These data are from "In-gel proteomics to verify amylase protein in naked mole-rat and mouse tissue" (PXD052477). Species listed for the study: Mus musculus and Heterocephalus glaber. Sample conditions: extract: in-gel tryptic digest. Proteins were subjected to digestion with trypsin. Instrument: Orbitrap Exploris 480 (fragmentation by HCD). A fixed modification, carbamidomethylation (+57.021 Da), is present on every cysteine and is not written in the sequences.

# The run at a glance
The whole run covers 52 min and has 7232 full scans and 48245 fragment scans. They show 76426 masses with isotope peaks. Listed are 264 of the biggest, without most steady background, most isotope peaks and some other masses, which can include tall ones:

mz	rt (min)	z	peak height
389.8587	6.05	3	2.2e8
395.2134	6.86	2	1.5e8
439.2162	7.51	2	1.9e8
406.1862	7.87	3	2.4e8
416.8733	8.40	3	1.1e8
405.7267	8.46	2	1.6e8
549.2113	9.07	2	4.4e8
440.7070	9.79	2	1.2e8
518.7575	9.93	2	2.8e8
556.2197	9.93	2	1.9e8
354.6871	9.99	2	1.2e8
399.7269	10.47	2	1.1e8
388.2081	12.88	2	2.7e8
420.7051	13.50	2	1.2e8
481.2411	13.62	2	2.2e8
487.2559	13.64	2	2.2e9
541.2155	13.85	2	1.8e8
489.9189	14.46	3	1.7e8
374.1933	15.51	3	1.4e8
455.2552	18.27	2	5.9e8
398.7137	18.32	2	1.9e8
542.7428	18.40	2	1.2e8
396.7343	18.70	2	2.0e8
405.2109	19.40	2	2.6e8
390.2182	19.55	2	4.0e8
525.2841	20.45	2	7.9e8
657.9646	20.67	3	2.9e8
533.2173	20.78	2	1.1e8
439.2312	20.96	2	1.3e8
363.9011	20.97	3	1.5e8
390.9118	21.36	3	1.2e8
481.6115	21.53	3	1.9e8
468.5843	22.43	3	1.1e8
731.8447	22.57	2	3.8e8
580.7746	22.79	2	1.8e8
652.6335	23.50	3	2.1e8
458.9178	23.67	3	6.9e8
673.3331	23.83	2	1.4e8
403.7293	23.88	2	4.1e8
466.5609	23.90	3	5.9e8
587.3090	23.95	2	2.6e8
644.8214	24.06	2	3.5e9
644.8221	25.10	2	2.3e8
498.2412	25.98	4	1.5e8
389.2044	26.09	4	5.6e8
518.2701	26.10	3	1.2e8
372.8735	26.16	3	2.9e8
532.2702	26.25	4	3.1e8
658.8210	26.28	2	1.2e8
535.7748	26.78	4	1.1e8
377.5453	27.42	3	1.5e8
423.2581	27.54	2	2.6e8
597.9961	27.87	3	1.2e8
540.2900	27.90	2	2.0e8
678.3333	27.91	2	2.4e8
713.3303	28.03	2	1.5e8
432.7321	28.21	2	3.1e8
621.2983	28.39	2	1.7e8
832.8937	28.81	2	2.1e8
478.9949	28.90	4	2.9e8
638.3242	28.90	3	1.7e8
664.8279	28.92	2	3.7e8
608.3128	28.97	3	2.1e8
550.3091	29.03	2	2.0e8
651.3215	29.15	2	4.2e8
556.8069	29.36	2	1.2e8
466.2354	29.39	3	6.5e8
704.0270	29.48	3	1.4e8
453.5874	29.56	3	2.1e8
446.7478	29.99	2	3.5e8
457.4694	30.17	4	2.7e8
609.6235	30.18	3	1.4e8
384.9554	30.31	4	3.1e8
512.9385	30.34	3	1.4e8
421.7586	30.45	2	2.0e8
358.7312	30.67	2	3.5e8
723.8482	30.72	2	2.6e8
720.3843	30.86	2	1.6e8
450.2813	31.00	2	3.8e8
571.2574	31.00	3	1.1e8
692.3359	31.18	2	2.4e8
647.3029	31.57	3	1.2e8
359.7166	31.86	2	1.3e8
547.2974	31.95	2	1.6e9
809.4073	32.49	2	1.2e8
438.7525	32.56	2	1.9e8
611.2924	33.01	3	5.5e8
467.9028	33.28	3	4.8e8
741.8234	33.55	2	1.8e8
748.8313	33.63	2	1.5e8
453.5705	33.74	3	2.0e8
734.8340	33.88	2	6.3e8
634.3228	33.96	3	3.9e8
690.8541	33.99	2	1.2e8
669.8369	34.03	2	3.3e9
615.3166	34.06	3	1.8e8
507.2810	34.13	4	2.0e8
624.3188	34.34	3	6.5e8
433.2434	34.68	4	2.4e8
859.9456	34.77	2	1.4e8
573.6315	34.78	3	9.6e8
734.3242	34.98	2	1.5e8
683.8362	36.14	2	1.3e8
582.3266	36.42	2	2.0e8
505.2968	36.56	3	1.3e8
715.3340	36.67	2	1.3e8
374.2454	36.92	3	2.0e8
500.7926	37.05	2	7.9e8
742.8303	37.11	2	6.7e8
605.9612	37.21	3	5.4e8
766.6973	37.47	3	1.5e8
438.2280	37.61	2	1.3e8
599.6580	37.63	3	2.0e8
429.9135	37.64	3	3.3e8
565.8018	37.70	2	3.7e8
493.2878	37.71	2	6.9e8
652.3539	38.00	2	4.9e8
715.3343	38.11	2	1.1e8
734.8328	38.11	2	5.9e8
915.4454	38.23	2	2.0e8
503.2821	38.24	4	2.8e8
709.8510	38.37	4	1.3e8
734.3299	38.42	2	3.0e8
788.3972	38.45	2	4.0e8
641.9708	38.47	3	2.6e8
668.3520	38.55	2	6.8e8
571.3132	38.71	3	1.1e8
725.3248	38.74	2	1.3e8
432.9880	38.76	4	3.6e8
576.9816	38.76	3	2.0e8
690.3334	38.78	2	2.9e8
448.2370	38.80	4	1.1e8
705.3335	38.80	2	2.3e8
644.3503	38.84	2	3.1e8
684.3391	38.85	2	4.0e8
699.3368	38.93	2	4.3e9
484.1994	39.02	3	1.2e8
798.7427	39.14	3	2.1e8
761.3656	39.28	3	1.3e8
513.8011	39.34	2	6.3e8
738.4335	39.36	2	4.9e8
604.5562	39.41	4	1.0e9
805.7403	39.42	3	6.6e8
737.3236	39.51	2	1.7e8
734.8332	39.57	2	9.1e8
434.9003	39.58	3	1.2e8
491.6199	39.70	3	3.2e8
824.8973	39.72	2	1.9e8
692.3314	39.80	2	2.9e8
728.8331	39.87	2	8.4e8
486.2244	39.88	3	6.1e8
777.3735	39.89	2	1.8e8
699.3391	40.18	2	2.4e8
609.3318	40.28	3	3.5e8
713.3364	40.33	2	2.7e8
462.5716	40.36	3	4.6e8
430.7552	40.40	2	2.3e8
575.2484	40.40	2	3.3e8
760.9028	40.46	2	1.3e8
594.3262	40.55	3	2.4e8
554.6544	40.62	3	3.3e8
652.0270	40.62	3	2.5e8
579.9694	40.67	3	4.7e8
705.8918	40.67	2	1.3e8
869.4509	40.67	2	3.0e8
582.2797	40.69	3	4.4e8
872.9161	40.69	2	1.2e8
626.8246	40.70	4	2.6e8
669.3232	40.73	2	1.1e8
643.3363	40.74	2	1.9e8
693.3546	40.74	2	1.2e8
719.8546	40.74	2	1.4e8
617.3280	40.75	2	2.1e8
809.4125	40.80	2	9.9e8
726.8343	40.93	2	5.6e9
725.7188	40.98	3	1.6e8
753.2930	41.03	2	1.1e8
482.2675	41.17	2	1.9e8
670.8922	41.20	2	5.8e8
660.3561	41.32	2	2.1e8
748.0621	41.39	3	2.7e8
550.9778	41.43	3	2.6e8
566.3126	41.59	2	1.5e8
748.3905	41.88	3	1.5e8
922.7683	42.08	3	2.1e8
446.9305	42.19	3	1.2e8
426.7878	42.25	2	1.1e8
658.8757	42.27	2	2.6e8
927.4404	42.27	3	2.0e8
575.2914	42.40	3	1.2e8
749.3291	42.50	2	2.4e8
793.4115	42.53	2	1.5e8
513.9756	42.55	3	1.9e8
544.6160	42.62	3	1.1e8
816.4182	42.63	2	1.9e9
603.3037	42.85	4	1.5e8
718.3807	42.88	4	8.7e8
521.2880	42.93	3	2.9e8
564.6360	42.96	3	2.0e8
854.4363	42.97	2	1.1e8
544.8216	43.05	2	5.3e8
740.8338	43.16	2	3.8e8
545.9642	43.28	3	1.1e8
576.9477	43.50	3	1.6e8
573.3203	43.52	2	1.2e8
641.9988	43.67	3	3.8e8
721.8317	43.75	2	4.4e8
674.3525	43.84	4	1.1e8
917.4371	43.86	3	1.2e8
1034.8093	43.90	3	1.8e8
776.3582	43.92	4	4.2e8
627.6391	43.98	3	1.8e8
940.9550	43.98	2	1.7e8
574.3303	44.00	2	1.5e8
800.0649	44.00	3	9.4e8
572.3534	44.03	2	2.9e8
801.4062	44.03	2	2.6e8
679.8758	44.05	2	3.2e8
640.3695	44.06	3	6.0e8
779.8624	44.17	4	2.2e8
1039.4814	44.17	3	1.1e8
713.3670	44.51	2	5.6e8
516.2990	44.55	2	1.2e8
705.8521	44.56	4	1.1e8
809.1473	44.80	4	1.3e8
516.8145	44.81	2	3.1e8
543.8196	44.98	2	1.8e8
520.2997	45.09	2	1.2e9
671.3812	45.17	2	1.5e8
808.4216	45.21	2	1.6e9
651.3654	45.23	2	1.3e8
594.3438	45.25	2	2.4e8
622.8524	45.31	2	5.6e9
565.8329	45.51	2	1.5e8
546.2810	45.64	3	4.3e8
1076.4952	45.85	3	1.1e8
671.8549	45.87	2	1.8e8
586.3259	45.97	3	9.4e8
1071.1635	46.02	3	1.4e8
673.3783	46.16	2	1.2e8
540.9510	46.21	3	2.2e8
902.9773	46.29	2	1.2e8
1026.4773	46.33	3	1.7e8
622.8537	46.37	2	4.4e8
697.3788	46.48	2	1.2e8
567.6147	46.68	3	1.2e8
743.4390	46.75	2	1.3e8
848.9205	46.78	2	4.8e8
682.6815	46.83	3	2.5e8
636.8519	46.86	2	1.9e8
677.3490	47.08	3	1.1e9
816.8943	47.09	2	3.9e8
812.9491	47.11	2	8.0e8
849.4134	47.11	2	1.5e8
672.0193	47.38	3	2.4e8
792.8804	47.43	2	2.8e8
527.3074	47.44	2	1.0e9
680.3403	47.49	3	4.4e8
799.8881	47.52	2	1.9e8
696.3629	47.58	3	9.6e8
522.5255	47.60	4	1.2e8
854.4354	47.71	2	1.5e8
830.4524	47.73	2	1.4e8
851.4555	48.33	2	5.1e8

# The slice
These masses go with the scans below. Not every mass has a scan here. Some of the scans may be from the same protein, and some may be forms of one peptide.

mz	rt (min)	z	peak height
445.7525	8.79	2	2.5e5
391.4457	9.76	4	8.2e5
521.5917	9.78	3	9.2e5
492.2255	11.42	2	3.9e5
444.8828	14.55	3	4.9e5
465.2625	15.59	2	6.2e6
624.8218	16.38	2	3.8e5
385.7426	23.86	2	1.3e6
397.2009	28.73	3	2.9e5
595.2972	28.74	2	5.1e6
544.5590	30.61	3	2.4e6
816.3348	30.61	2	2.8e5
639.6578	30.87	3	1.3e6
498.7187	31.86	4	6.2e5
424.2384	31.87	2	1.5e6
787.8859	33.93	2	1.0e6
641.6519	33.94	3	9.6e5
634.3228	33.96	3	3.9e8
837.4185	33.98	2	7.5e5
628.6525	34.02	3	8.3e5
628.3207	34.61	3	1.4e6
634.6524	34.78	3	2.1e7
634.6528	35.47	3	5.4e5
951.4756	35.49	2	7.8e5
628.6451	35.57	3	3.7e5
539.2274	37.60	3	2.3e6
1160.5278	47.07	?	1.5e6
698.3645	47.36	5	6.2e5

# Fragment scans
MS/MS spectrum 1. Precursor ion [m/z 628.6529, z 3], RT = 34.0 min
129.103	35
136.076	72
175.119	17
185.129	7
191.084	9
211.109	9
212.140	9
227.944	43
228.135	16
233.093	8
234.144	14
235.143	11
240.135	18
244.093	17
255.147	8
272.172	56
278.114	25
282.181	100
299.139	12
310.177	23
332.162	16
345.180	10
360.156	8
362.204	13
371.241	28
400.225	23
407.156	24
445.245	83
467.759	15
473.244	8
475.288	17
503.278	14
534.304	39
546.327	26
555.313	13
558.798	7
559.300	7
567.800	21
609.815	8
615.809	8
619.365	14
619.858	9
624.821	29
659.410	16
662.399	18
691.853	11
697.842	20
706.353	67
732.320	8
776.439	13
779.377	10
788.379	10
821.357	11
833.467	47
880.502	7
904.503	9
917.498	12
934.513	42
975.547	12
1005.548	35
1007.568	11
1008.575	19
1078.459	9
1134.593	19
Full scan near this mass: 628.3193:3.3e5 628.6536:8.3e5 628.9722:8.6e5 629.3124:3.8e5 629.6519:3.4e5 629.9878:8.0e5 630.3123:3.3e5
Putative IDs: unidentified

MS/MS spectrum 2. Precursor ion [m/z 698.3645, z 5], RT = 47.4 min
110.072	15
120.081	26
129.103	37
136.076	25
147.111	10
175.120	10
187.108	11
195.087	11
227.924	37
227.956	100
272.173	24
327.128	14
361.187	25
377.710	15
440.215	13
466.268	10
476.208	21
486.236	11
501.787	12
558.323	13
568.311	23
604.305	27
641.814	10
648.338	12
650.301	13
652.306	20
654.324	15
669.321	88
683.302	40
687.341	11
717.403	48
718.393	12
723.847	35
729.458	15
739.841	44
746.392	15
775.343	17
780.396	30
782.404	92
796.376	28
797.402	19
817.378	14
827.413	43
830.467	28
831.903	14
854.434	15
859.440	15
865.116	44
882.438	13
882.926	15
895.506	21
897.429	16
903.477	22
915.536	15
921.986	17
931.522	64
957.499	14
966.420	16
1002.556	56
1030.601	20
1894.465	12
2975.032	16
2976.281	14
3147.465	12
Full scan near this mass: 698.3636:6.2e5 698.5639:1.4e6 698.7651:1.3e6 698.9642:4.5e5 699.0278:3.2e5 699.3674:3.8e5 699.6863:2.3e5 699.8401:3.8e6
Putative IDs:
1. DVKPDNILLDEQGHAHLTDFNIATIIKDGER - 0.99
Ions assigned:
mz,ion
782.40,b7
669.32,b6
931.52,y8
1002.56,y9
717.40,y6
865.12,y23(3+)
827.41,y22(3+)
830.47,y7
604.31,y5
120.08,immonium F
361.19,y3
895.51,b8
476.21,y4
652.31,b6-NH3
921.99,y16(2+)
746.39,y13(2+)
882.93,b16-H2O(2+)
110.07,immonium H
957.50,y17(2+)
327.13,internal PDN
558.32,y10(2+)
440.22,internal PDNI
501.79,y9(2+)
187.11,a2
195.09,internal GH
175.12,y1
466.27,y8(2+)

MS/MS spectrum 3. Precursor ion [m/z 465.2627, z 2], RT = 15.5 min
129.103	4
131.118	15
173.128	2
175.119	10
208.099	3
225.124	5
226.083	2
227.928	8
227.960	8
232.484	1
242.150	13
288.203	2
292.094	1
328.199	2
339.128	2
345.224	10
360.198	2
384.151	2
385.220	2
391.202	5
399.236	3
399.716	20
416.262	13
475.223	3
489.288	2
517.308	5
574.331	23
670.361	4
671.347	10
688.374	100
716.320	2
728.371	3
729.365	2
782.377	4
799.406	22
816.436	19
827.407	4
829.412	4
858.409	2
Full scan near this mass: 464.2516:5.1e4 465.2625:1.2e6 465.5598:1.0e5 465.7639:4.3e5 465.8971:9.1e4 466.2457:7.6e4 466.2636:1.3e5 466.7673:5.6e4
Putative IDs:
1. IQNGTAGIR - 0.99
Ions assigned:
mz,ion
688.37,y7
574.33,y6
799.41,y8-NH3
399.72,y8-H2O(2+)
816.44,y8
242.15,b2
416.26,y4
671.35,y7-NH3
345.22,y3
175.12,y1
517.31,y5
225.12,b2-NH3
670.36,y7-H2O
399.24,y4-NH3
328.20,a3
288.20,y2

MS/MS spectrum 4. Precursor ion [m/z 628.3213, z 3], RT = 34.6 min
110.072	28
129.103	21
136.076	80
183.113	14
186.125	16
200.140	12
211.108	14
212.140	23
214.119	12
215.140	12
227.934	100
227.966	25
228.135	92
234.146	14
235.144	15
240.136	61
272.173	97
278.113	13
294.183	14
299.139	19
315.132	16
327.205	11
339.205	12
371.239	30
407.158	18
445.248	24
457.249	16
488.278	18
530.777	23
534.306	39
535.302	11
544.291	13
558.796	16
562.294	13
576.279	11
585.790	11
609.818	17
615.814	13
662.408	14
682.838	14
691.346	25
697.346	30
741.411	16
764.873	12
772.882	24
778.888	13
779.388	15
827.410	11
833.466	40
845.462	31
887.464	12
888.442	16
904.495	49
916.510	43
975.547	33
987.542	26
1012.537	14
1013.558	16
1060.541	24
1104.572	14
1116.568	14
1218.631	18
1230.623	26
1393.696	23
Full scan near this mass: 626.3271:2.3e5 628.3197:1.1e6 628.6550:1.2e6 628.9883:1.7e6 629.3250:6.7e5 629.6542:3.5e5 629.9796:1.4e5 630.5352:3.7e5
Putative IDs:
1. INVYYNEAT(-h2o)GNKYVPR - 0.90
Ions assigned:
mz,ion
272.17,y2
228.14,b2
136.08,immonium Y
916.51,y8
833.47,y7
534.31,y4
371.24,y3
697.35,y12(2+)
987.54,y9
1230.62,y11
1393.70,y12
407.16,internal YNE
315.13,internal NEA
558.80,y10(2+)
186.13,y3(2+)
779.39,y13(2+) isotope
211.11,b2-NH3
662.41,y5
1116.57,y10
778.89,y13(2+)
278.11,internal YN
615.81,y11(2+)
200.14,a2
214.12,internal NV
327.21,b3

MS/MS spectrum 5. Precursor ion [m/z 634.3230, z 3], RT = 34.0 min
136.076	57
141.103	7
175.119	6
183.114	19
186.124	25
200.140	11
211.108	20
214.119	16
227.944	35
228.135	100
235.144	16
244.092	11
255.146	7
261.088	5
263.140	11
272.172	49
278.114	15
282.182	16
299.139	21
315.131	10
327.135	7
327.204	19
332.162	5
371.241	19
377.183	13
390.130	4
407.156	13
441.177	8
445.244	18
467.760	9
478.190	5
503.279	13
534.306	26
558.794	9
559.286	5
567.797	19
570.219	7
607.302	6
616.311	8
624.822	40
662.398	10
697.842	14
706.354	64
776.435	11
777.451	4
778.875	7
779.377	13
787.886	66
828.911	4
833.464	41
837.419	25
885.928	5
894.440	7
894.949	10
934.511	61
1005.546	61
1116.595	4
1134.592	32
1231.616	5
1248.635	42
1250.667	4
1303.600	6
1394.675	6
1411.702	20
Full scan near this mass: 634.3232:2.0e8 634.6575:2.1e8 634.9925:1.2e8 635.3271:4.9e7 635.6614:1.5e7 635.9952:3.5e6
Compared with scan 4, this peptide measures about 18.01 Da heavier. Shared peaks include scan 4's b2, b3, y2, y3, y3(2+), y4, y5 and y7. Shifted by that mass, divided by the ion's charge: scan 4's y8 to 934.51, y9 to 1005.55, y10 to 1134.59, y10(2+) to 567.80, y11 to 1248.64.
Putative IDs:
1. INVYYNEATGNKYVPR - 0.99
Ions assigned:
mz,ion
228.14,b2
787.89,y13(2+)
706.35,y12(2+)
934.51,y8
1005.55,y9
136.08,immonium Y
272.17,y2
1248.64,y11
833.46,y7
624.82,y11(2+)
1134.59,y10
534.31,y4
186.12,y3(2+)
837.42,y14(2+)
299.14,internal YY-CO
1411.70,y12
211.11,b2-NH3
567.80,y10(2+)
327.20,b3
371.24,y3
235.14,internal VY-CO
214.12,internal NV
278.11,internal YN
697.84,y12-NH3(2+)
377.18,internal NVY
407.16,internal YNE
779.38,y13-NH3(2+)
503.28,y9(2+)
244.09,internal NE
200.14,a2
263.14,internal VY
662.40,y5
894.95,y15(2+) isotope
315.13,internal NEA
467.76,y8(2+)
558.79,y10-H2O(2+)
441.18,internal YYN
616.31,y11-NH3(2+)
570.22,internal YYNE
255.15,y2-NH3
894.44,y15(2+)
778.88,y13-H2O(2+)
327.14,internal YY
1394.68,y12-NH3
175.12,y1
478.19,internal YNEA
885.93,y15-NH3(2+)
1231.62,y11-NH3
559.29,y10-NH3(2+)
828.91,y14-NH3(2+)

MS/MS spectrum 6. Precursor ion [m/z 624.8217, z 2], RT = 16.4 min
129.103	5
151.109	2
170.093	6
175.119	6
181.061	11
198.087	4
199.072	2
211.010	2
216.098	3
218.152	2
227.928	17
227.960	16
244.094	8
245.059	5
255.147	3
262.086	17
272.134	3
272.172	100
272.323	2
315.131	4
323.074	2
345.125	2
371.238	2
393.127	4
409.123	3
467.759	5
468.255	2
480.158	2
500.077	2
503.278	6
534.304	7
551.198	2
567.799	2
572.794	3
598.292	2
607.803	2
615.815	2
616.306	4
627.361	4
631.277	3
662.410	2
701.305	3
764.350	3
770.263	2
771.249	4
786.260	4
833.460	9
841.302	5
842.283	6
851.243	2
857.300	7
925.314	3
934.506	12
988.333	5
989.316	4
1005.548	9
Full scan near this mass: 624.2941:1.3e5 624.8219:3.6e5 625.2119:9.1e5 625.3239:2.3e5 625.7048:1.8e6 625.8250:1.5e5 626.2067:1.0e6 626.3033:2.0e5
Compared with scan 5, the neutral mass is about 652.32 Da lighter. The peaks in common include scan 5's y3, y4, y7, y8, y8(2+), y9, y9(2+) and y10(2+).
Putative IDs:
1. NEATGNKYVPR - 0.99
Ions assigned:
mz,ion
272.17,y2
934.51,y8
833.46,y7
1005.55,y9
244.09,b2
534.30,y4
175.12,y1
503.28,y9(2+)
467.76,y8(2+)
315.13,b3
616.31,parent-NH3(2+)
255.15,y2-NH3
216.10,a2
371.24,y3
567.80,y10(2+)
615.82,parent-H2O(2+)

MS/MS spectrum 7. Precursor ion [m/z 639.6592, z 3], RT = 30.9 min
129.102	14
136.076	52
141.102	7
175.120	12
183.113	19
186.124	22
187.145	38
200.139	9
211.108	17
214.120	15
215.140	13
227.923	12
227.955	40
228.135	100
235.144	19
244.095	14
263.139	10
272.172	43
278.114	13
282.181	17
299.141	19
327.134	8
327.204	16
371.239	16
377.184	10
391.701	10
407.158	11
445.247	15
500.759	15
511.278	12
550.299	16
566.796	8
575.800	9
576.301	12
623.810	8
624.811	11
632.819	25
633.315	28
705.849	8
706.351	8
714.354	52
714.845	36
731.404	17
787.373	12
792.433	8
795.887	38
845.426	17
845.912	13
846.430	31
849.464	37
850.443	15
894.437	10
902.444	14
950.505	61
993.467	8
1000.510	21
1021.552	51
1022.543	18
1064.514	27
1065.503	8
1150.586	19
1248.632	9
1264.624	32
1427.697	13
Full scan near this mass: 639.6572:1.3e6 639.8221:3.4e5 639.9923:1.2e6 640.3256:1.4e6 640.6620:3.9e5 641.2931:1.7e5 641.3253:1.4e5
Putative IDs: not identified

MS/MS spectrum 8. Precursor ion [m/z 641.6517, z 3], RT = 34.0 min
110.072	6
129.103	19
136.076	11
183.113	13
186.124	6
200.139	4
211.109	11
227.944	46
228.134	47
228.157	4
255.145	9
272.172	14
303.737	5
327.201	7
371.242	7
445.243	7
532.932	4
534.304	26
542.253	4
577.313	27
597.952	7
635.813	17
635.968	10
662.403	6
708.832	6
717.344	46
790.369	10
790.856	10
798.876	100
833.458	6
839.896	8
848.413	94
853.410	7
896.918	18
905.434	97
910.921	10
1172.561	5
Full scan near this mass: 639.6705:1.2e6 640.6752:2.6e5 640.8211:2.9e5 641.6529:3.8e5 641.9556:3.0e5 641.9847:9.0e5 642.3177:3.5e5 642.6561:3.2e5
Relative to scan 5, the neutral mass is about 21.99 Da heavier. Shared peaks include scan 5's b2, b3, y2, y3, y3(2+), y4, y5 and y7. Shifted by that mass, divided by the ion's charge: scan 5's y11(2+) to 635.81, y12(2+) to 717.34, y13(2+) to 798.88, y14(2+) to 848.41, y15(2+) to 905.43.
Putative IDs:
1. INVYYNEATGNKYVPR with a sodium ion in place of a proton (+21.982 Da); the site is not settled - 0.90
Ions assigned:
mz,ion
798.88,y13(2+)
905.43,y15(2+)
848.41,y14(2+)
228.13,b2
717.34,y12(2+)
534.30,y4
896.92,y15-NH3(2+)
635.81,y11(2+)
272.17,y2
136.08,immonium Y
211.11,b2-NH3
790.37,y13-NH3(2+)
635.97,parent-NH3(3+)
255.15,y2-NH3
839.90,y14-NH3(2+)
327.20,b3
371.24,y3
833.46,y7
662.40,y5
186.12,y3(2+)
708.83,y12-NH3(2+)
200.14,a2

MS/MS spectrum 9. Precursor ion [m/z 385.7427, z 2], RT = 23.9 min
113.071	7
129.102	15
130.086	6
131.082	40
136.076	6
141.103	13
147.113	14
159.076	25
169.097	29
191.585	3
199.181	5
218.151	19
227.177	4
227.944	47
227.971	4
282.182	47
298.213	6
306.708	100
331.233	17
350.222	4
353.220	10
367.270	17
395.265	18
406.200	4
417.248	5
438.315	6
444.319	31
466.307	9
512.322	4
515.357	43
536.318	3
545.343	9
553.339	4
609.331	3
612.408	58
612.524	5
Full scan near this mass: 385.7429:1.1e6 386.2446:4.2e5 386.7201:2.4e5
Putative IDs:
1. ASPALIAK - 0.99
Ions assigned:
mz,ion
306.71,y6(2+)
612.41,y6
282.18,internal PAL
515.36,y5
131.08,a2
444.32,y4
169.10,internal PA
159.08,b2
218.15,y2
395.27,internal PALI
331.23,y3
129.10,y1-H2O
147.11,y1
141.10,internal PA-CO
466.31,internal PALIA
298.21,internal ALI
130.09,y1-NH3
199.18,internal LI-CO
350.22,y7(2+)
553.34,b6
227.18,internal LI

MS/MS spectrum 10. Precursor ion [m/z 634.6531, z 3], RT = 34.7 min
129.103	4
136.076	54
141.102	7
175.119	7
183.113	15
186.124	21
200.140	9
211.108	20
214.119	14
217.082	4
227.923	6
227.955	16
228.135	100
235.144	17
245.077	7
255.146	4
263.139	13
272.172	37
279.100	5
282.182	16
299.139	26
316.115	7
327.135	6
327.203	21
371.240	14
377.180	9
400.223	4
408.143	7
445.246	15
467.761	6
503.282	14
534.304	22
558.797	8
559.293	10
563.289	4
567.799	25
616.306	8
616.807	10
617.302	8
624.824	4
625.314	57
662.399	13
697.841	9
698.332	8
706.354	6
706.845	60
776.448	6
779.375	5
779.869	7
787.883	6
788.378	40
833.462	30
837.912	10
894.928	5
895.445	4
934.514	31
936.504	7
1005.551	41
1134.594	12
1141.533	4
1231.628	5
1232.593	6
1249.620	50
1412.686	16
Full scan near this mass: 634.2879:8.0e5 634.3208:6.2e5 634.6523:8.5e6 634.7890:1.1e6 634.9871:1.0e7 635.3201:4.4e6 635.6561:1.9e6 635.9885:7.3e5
Compared with scan 5, this peptide measures about 0.99 Da heavier. The peaks in common include that scan's y5, y7, y8, y8(2+), y9, y9(2+), y10 and y10(2+). Shifted by that mass, divided by the ion's charge: scan 5's y11 to 1249.62, y11(2+) to 625.31, y12 to 1412.69, y12(2+) to 706.85, y13(2+) to 788.38.
Putative IDs:
1. INVYYN(deam)EATGNKYVPR - 0.99
Ions assigned:
mz,ion
228.14,b2
706.85,y12(2+)
625.31,y11(2+)
136.08,immonium Y
1249.62,y11
1005.55,y9
788.38,y13(2+)
272.17,y2
934.51,y8
833.46,y7
299.14,internal YY-CO
567.80,y10(2+)
534.30,y4
327.20,b3
186.12,y3(2+)
211.11,b2-NH3
235.14,internal VY-CO
1412.69,y12
214.12,internal NV
371.24,y3
503.28,y9(2+)
263.14,internal VY
662.40,y5
1134.59,y10
616.81,y11-NH3(2+)
559.29,y10-NH3(2+)
837.91,y14(2+)
200.14,a2
377.18,internal NVY
697.84,y12-H2O(2+)
698.33,y12-NH3(2+)
558.80,y10-H2O(2+)
616.31,y11-H2O(2+)
408.14,internal YN(deam)E
779.87,y13-NH3(2+)
316.12,internal N(deam)EA
175.12,y1
245.08,internal N(deam)E
327.14,internal YY
776.45,y6
467.76,y8(2+)
1232.59,y11-NH3
894.93,y15(2+)
779.38,y13-H2O(2+)
279.10,internal YN(deam)
255.15,y2-NH3
217.08,internal N(deam)E-CO

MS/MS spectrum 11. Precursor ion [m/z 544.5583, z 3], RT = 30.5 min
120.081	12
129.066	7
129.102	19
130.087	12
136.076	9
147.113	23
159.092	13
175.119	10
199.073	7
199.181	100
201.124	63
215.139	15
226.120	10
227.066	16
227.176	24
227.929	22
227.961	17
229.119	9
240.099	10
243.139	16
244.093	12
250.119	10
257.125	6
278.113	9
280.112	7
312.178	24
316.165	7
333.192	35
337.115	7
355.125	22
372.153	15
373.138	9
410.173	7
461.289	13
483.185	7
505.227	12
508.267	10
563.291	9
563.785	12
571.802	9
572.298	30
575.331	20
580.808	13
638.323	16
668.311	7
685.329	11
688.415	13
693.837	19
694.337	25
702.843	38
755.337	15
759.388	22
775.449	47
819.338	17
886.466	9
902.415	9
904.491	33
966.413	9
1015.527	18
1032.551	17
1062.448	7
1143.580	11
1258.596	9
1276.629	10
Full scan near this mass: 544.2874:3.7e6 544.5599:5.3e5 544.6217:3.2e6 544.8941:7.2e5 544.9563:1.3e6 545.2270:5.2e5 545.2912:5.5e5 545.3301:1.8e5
Putative IDs:
1. DLNYCFSGM(ox)TDHR - 0.90
Ions assigned:
mz,ion
201.12,a2
312.18,y2
819.34,y7
120.08,immonium F
175.12,y1
966.41,y8
229.12,b2
136.08,immonium Y
902.42,y8-CH4SO
410.17,y7(2+)
668.31,y6-CH4SO
1062.45,y9-CH4SO
Probable second peptide in the scan: IIEDQQESLNKWK (3+, m/z 544.29): y1 147.11, b2 227.18, y2 333.19, y3 461.29, y4 575.33, y5 688.42, y6 775.45, y7 904.49, y8 1032.55

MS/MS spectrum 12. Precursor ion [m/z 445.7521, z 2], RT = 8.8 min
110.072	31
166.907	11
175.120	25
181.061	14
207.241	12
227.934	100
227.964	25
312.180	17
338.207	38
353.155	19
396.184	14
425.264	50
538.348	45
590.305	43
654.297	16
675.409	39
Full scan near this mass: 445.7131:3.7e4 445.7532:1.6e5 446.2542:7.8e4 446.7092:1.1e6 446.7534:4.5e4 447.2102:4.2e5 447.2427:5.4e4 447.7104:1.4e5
Putative IDs:
1. SQHIIHR - 0.99
Ions assigned:
mz,ion
425.26,y3
538.35,y4
675.41,y5
338.21,y5(2+)
110.07,immonium H
175.12,y1
353.16,b3
312.18,y2

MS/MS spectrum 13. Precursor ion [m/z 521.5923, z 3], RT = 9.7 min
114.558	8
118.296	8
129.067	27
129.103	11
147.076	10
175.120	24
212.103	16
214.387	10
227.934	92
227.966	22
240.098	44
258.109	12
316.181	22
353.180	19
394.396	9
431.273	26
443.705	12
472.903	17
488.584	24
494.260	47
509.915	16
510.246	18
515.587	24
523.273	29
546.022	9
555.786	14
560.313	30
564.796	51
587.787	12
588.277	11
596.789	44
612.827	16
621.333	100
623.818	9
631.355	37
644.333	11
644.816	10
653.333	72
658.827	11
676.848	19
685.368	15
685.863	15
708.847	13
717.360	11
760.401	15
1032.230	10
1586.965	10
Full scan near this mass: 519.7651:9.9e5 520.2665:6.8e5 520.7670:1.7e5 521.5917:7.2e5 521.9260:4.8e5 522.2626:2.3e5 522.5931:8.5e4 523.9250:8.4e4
Putative IDs:
1. EQLM(ox)REEAEQKR - 0.99
Ions assigned:
mz,ion
621.33,y10-CH4SO(2+)
653.33,y10(2+)
564.80,y9-CH4SO(2+)
596.79,y9(2+)
240.10,b2-H2O
631.36,y5
560.31,y4
523.27,y8(2+)
431.27,y3
175.12,y1
515.59,parent-H2O(3+)
316.18,y5(2+)
353.18,b3-H2O
760.40,y6
685.86,y11-CH4SO(2+) isotope
685.37,y11-CH4SO(2+)
708.85,y11-NH3(2+)
258.11,b2
587.79,y9-H2O(2+)
644.33,y10-H2O(2+)
588.28,y9-NH3(2+)
717.36,y11(2+)
644.82,y10-NH3(2+)

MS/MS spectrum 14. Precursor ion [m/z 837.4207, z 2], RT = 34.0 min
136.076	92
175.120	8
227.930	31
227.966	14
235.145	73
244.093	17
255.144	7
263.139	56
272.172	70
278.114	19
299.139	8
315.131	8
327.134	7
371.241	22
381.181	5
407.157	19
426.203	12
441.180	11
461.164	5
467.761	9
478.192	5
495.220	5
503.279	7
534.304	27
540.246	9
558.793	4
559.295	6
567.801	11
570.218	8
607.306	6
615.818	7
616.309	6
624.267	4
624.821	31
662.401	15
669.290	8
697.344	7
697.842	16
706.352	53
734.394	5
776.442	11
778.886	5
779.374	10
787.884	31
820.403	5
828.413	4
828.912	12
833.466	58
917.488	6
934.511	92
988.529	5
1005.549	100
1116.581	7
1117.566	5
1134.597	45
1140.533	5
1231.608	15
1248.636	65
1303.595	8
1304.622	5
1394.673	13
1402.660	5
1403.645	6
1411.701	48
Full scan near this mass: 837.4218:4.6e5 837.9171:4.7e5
Against scan 5, the neutral mass is about 227.12 Da lighter. The two peak together, so the shorter may have broken off the longer in the ion source. The peaks in common include that scan's y9(2+), y10, y10(2+), y11, y11(2+), y12, y12(2+) and y13(2+).
Putative IDs:
1. VYYNEATGNKYVPR - 0.99
Ions assigned:
mz,ion
1005.55,y9
934.51,y8
136.08,immonium Y
235.15,a2
272.17,y2
1248.64,y11
833.47,y7
263.14,b2
706.35,y12(2+)
1411.70,y12
1134.60,y10
787.88,y13(2+)
624.82,y11(2+)
534.30,y4
371.24,y3
407.16,internal YNE
278.11,internal YN
244.09,internal NE
697.84,y12-NH3(2+)
662.40,y5
1231.61,y11-NH3
1394.67,y12-NH3
828.91,parent-NH3(2+)
426.20,b3
441.18,internal YYN
567.80,y10(2+)
776.44,y6
779.37,y13-NH3(2+)
467.76,y8(2+)
540.25,b4
175.12,y1
669.29,b5
1303.60,b11
315.13,internal NEA
299.14,internal YY-CO
570.22,internal YYNE
255.14,y2-NH3
697.34,y12-H2O(2+)
327.13,internal YY
1116.58,y10-H2O
503.28,y9(2+)
615.82,y11-H2O(2+)
616.31,y11-NH3(2+)
559.30,y10-H2O(2+) isotope
917.49,y8-NH3
1140.53,b10
988.53,y9-NH3
1117.57,y10-NH3
1402.66,b12
778.89,y13-H2O(2+)
478.19,internal YNEA
558.79,y10-H2O(2+)
828.41,parent-H2O(2+)

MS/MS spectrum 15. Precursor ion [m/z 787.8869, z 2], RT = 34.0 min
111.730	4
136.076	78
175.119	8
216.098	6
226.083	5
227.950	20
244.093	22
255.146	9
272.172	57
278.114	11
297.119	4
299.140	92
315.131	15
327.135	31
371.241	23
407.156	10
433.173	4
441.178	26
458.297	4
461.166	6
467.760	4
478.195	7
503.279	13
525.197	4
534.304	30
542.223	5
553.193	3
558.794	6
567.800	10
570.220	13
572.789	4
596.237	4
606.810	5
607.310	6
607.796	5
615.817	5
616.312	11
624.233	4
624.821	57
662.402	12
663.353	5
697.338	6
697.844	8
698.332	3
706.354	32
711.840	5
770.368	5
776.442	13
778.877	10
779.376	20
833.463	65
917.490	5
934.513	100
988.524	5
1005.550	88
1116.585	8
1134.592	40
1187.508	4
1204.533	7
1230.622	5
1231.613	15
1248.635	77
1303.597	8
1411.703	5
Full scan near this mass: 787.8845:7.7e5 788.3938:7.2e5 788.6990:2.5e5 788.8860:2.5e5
Against scan 14, the neutral mass is about 99.07 Da lighter. The peaks in common include that scan's y9, y9(2+), y10, y10(2+), y11, y11(2+), y12 and y12(2+). Shifted by that mass: scan 14's b3 to 327.14 (b2 here), b4 to 441.18 (b3 here), b5 to 570.22 (b4 here), b11 to 1204.53 (b10 here), b12 to 1303.60 (b11 here).
Putative IDs:
1. YYNEATGNKYVPR - 0.99
Ions assigned:
mz,ion
934.51,y8
299.14,a2
1005.55,y9
136.08,immonium Y
1248.64,y11
833.46,y7
272.17,y2
624.82,y11(2+)
1134.59,y10
706.35,y12(2+)
327.14,b2
534.30,y4
441.18,b3
371.24,y3
244.09,internal NE
779.38,parent-NH3(2+)
315.13,internal NEA
1231.61,y11-NH3
776.44,y6
570.22,b4
503.28,y9(2+)
662.40,y5
616.31,y11-NH3(2+)
278.11,internal YN
407.16,internal YNE
778.88,parent-H2O(2+)
567.80,y10(2+)
255.15,y2-NH3
1303.60,b11
175.12,y1
697.84,y12-NH3(2+)
1116.59,y10-H2O
1204.53,b10
478.20,internal YNEA
216.10,internal NE-CO
558.79,y10-H2O(2+)
615.82,y11-H2O(2+)
917.49,y8-NH3
226.08,internal NE-H2O
542.22,a4
988.52,y9-NH3
1230.62,y11-H2O
1411.70,y12
467.76,y8(2+)
624.23,b5-NH3
1187.51,b10-NH3
297.12,internal NEA-H2O
553.19,b4-NH3

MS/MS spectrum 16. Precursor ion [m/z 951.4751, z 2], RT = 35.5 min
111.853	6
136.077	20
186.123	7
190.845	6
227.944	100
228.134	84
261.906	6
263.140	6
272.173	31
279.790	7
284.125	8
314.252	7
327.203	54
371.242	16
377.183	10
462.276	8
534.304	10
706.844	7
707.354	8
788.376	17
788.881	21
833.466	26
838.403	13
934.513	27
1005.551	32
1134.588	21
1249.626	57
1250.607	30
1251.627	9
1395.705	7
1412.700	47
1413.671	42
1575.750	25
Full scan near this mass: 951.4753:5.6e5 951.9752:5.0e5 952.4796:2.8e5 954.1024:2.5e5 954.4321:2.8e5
The same neutral mass as scan 10, in a different charge state. The peaks in common include that scan's y7, y8, y9, y10, y11, y12, y12(2+) and y13(2+).
Putative IDs:
1. INVYYN(deam)EATGNKYVPR - 0.99
Ions assigned:
mz,ion
228.13,b2
1249.63,y11
327.20,b3
1412.70,y12
1005.55,y9
272.17,y2
934.51,y8
833.47,y7
1575.75,y13
1134.59,y10
788.88,y13(2+) isotope
136.08,immonium Y
788.38,y13(2+)
371.24,y3
534.30,y4
377.18,internal NVY
706.84,y12(2+)
263.14,internal VY

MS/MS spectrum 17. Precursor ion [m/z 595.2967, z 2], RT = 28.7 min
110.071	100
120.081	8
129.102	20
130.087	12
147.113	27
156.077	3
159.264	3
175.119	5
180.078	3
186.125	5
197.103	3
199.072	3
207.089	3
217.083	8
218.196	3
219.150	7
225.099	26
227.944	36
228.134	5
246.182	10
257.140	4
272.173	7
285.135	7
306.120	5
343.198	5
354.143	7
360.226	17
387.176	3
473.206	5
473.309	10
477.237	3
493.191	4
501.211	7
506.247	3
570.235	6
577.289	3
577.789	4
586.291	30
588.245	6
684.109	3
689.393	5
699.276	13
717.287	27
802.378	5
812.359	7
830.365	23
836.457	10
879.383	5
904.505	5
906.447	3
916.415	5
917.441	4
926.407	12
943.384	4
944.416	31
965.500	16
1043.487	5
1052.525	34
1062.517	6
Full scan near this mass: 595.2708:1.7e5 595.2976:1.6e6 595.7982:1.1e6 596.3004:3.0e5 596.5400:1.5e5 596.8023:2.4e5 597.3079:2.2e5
Putative IDs:
1. HSEFSELNVK - 0.99
Ions assigned:
mz,ion
110.07,immonium H
1052.53,y9
944.42,b8
586.29,parent-H2O(2+)
147.11,y1
717.29,b6
225.10,b2
830.37,b7
129.10,y1-H2O
360.23,y3
965.50,y8
699.28,b6-H2O
130.09,y1-NH3
926.41,b8-H2O
836.46,y7
246.18,y2
473.31,y4
120.08,immonium F
217.08,internal SE
812.36,b7-H2O
501.21,b4
354.14,b3
588.25,b5
570.24,b5-H2O
228.13,internal LN
916.42,a8
802.38,a7
343.20,y3-NH3
1043.49,b9
689.39,y6
493.19,internal EFSE
197.10,a2
199.07,internal SE-H2O
477.24,internal FSEL
207.09,b2-H2O

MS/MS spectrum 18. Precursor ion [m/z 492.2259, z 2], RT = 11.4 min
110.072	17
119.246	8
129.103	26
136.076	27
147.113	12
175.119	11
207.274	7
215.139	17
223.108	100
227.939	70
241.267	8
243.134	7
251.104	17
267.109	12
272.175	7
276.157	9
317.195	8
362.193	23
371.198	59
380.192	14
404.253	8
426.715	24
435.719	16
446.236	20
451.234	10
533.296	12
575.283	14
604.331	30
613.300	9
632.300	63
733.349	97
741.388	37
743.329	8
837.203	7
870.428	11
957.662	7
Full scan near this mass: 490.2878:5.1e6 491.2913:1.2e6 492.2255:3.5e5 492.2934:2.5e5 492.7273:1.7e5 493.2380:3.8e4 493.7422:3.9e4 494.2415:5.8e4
Putative IDs:
1. SYTGEEAAR - 0.99
Ions assigned:
mz,ion
223.11,a2
733.35,y7
632.30,y6
136.08,immonium Y
446.24,y4
251.10,b2
575.28,y5
175.12,y1
317.20,y3

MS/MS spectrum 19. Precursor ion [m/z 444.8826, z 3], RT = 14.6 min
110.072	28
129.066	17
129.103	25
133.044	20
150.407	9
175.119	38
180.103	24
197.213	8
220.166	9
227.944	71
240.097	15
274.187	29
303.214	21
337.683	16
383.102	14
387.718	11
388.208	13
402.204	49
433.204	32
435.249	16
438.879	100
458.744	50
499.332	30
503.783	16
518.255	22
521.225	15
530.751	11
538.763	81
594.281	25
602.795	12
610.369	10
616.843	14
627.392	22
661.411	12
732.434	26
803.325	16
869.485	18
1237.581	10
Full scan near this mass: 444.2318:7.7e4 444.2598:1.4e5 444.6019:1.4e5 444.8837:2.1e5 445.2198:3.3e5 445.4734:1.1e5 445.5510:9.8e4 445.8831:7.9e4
Putative IDs:
1. QQCIERDEVR - 0.99
Ions assigned:
mz,ion
438.88,parent-H2O(3+)
538.76,y8(2+)
458.74,y7(2+)
402.20,y6(2+)
175.12,y1
274.19,y2
594.28,y9-NH3(2+)
518.26,y4
133.04,immonium C(cam)
337.68,y5(2+)
521.23,b8-H2O(2+)
240.10,b2-NH3
602.80,y9(2+)

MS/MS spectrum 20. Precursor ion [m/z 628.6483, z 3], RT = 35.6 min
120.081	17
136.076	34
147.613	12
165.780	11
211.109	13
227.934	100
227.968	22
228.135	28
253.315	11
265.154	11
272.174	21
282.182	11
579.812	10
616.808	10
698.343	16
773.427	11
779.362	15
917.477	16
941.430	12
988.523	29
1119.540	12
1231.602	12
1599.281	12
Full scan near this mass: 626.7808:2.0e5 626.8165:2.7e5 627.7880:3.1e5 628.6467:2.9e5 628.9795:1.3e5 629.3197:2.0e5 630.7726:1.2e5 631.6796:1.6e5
Putative IDs:
1. INVYYNEATGN(-nh3)KYVPR - 0.35
Ions assigned:
mz,ion
136.08,immonium Y
988.52,y9
228.14,b2
272.17,y2
917.48,y8
779.36,y13(2+)
211.11,b2-NH3
1231.60,y11

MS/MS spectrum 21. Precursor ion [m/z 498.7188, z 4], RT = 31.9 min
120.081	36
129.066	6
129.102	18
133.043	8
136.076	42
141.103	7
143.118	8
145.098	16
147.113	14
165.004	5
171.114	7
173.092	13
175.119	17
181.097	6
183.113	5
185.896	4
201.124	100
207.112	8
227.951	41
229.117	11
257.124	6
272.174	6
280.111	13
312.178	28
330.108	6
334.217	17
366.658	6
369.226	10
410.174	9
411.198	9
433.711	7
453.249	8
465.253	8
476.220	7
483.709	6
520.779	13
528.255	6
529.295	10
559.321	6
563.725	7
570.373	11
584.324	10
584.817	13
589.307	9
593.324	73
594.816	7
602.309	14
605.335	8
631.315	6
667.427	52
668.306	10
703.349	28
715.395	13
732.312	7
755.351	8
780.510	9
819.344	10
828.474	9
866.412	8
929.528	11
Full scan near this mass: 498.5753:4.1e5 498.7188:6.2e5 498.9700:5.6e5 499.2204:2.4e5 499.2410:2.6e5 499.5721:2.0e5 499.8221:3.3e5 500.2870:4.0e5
Against scan 11, this peptide measures about 360.19 Da heavier. The peaks in common include scan 11's y1, y2, y7 and y7(2+). Shifted by that mass: scan 11's b2 to 589.31 (b5 here).
Putative IDs:
1. FGRDLNYCFSGM(ox)TDHR - 0.99
Ions assigned:
mz,ion
136.08,immonium Y
120.08,immonium F
312.18,y2
703.35,b6
175.12,y1
819.34,y7
410.17,y7(2+)
589.31,b5
133.04,immonium C(cam)
866.41,b7
433.71,b7(2+)
732.31,y6
476.22,b4
563.73,y9(2+)
366.66,y6(2+)
528.26,y4
483.71,y8(2+)

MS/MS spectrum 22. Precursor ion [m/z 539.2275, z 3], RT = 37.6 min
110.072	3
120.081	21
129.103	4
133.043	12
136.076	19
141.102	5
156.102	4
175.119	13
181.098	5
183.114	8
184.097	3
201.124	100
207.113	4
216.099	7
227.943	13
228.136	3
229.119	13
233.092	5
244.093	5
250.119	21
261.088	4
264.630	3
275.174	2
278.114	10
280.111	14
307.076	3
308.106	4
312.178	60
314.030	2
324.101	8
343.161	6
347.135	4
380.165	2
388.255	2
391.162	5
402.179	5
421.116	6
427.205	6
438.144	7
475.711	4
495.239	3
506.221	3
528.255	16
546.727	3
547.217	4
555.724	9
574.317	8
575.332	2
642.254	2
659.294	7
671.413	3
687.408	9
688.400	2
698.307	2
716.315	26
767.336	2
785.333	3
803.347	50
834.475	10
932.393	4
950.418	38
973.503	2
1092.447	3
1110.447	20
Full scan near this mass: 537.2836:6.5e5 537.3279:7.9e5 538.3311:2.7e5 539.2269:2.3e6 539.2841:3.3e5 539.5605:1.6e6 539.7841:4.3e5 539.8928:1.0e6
Compared with scan 11, the neutral mass is about 15.99 Da lighter. Recurring here: scan 11's b2, y1 and y2. Shifted by that mass, divided by the ion's charge: scan 11's y7 to 803.35, y7(2+) to 402.18, y8 to 950.42.
Putative IDs:
1. DLNYCFSGMTDHR - 0.99
Ions assigned:
mz,ion
201.12,a2
312.18,y2
803.35,y7
950.42,y8
716.32,y6
250.12,internal NY-CO
120.08,immonium F
1110.45,y9
136.08,immonium Y
528.26,y4
280.11,internal CF-CO
229.12,b2
175.12,y1
133.04,immonium C(cam)
278.11,internal NY
555.72,y9(2+)
324.10,internal YC
438.14,internal NYC
659.29,y5
343.16,b3
427.21,y3
402.18,y7(2+)
547.22,y9-NH3(2+)
308.11,internal CF
475.71,y8(2+)
785.33,y7-H2O
506.22,b4
546.73,y9-H2O(2+)
228.14,internal LN
264.63,y4(2+)
110.07,immonium H
698.31,y6-H2O

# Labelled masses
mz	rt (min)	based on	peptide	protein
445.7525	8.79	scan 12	SQHIIHR	Stk32c
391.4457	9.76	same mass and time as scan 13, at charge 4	EQLM(ox)REEAEQKR	Caprin1
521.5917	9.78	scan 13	EQLM(ox)REEAEQKR	Caprin1
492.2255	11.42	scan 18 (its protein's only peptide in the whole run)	SYTGEEAAR	Cpne2 (rests on one peptide)
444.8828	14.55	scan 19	QQCIERDEVR	Stk32c
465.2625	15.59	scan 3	IQNGTAGIR	Hnrnph2
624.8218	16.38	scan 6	NEATGNKYVPR	Tubb2b
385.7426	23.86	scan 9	ASPALIAK	Signal transducing adapter molecule 1 (G5BFE2)
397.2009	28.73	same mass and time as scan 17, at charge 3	HSEFSELNVK	Signal transducing adapter molecule 1 (G5BFE2)
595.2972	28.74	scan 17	HSEFSELNVK	Signal transducing adapter molecule 1 (G5BFE2)
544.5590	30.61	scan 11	DLNYCFSGM(ox)TDHR	Hnrnph2
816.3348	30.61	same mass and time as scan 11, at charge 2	DLNYCFSGM(ox)TDHR	Hnrnph2
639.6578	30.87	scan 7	unassigned	-
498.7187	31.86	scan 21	FGRDLNYCFSGM(ox)TDHR	Hnrnph2
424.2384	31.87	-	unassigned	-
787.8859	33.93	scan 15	YYNEATGNKYVPR	Tubb2b
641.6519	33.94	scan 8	INVYYNEATGNKYVPR with a sodium ion in place of a proton (+21.982 Da) (unlocalised)	Tubb2b
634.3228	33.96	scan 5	INVYYNEATGNKYVPR	Tubb2b
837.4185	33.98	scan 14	VYYNEATGNKYVPR	Tubb2b
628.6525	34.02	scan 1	unassigned	-
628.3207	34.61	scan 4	INVYYNEAT(-h2o)GNKYVPR	Tubb2b
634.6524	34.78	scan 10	INVYYN(deam)EATGNKYVPR	Tubb2b
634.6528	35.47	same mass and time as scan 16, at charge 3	INVYYN(deam)EATGNKYVPR	Tubb2b
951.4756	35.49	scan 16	INVYYN(deam)EATGNKYVPR	Tubb2b
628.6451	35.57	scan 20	INVYYNEATGN(-nh3)KYVPR (only a guess)	Tubb2b, if the peptide is right
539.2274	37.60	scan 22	DLNYCFSGMTDHR	Hnrnph2
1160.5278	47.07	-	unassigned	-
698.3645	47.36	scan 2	DVKPDNILLDEQGHAHLTDFNIATIIKDGER	Stk32c

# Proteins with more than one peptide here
- Scans 2, 12 and 19: 3 peptides of Serine/threonine-protein kinase 32C (Stk32c, Q8QZV4, Mus musculus). These scans cover residues 128-137 and 210-247 of its 488 residues.
- Scans 3, 11, 21 and 22: 3 peptides of Heterogeneous nuclear ribonucleoprotein H2 (Hnrnph2, A0AAX6QD77, Heterocephalus glaber). These scans cover residues 36-44 and 260-275 of its 448 residues.
- Scans 4, 5, 6, 8, 10, 14, 15 and 16: 4 peptides of Tubulin beta-2B chain (Tubb2b, Q9CWF2, Mus musculus). These scans cover residues 47-62 of its 445 residues. Scan 20 may belong here too.
- Scans 9 and 17: 2 peptides of Signal transducing adapter molecule 1 (GW7_20297, G5BFE2, Heterocephalus glaber). These scans cover residues 202-209 and 405-414 of its 590 residues.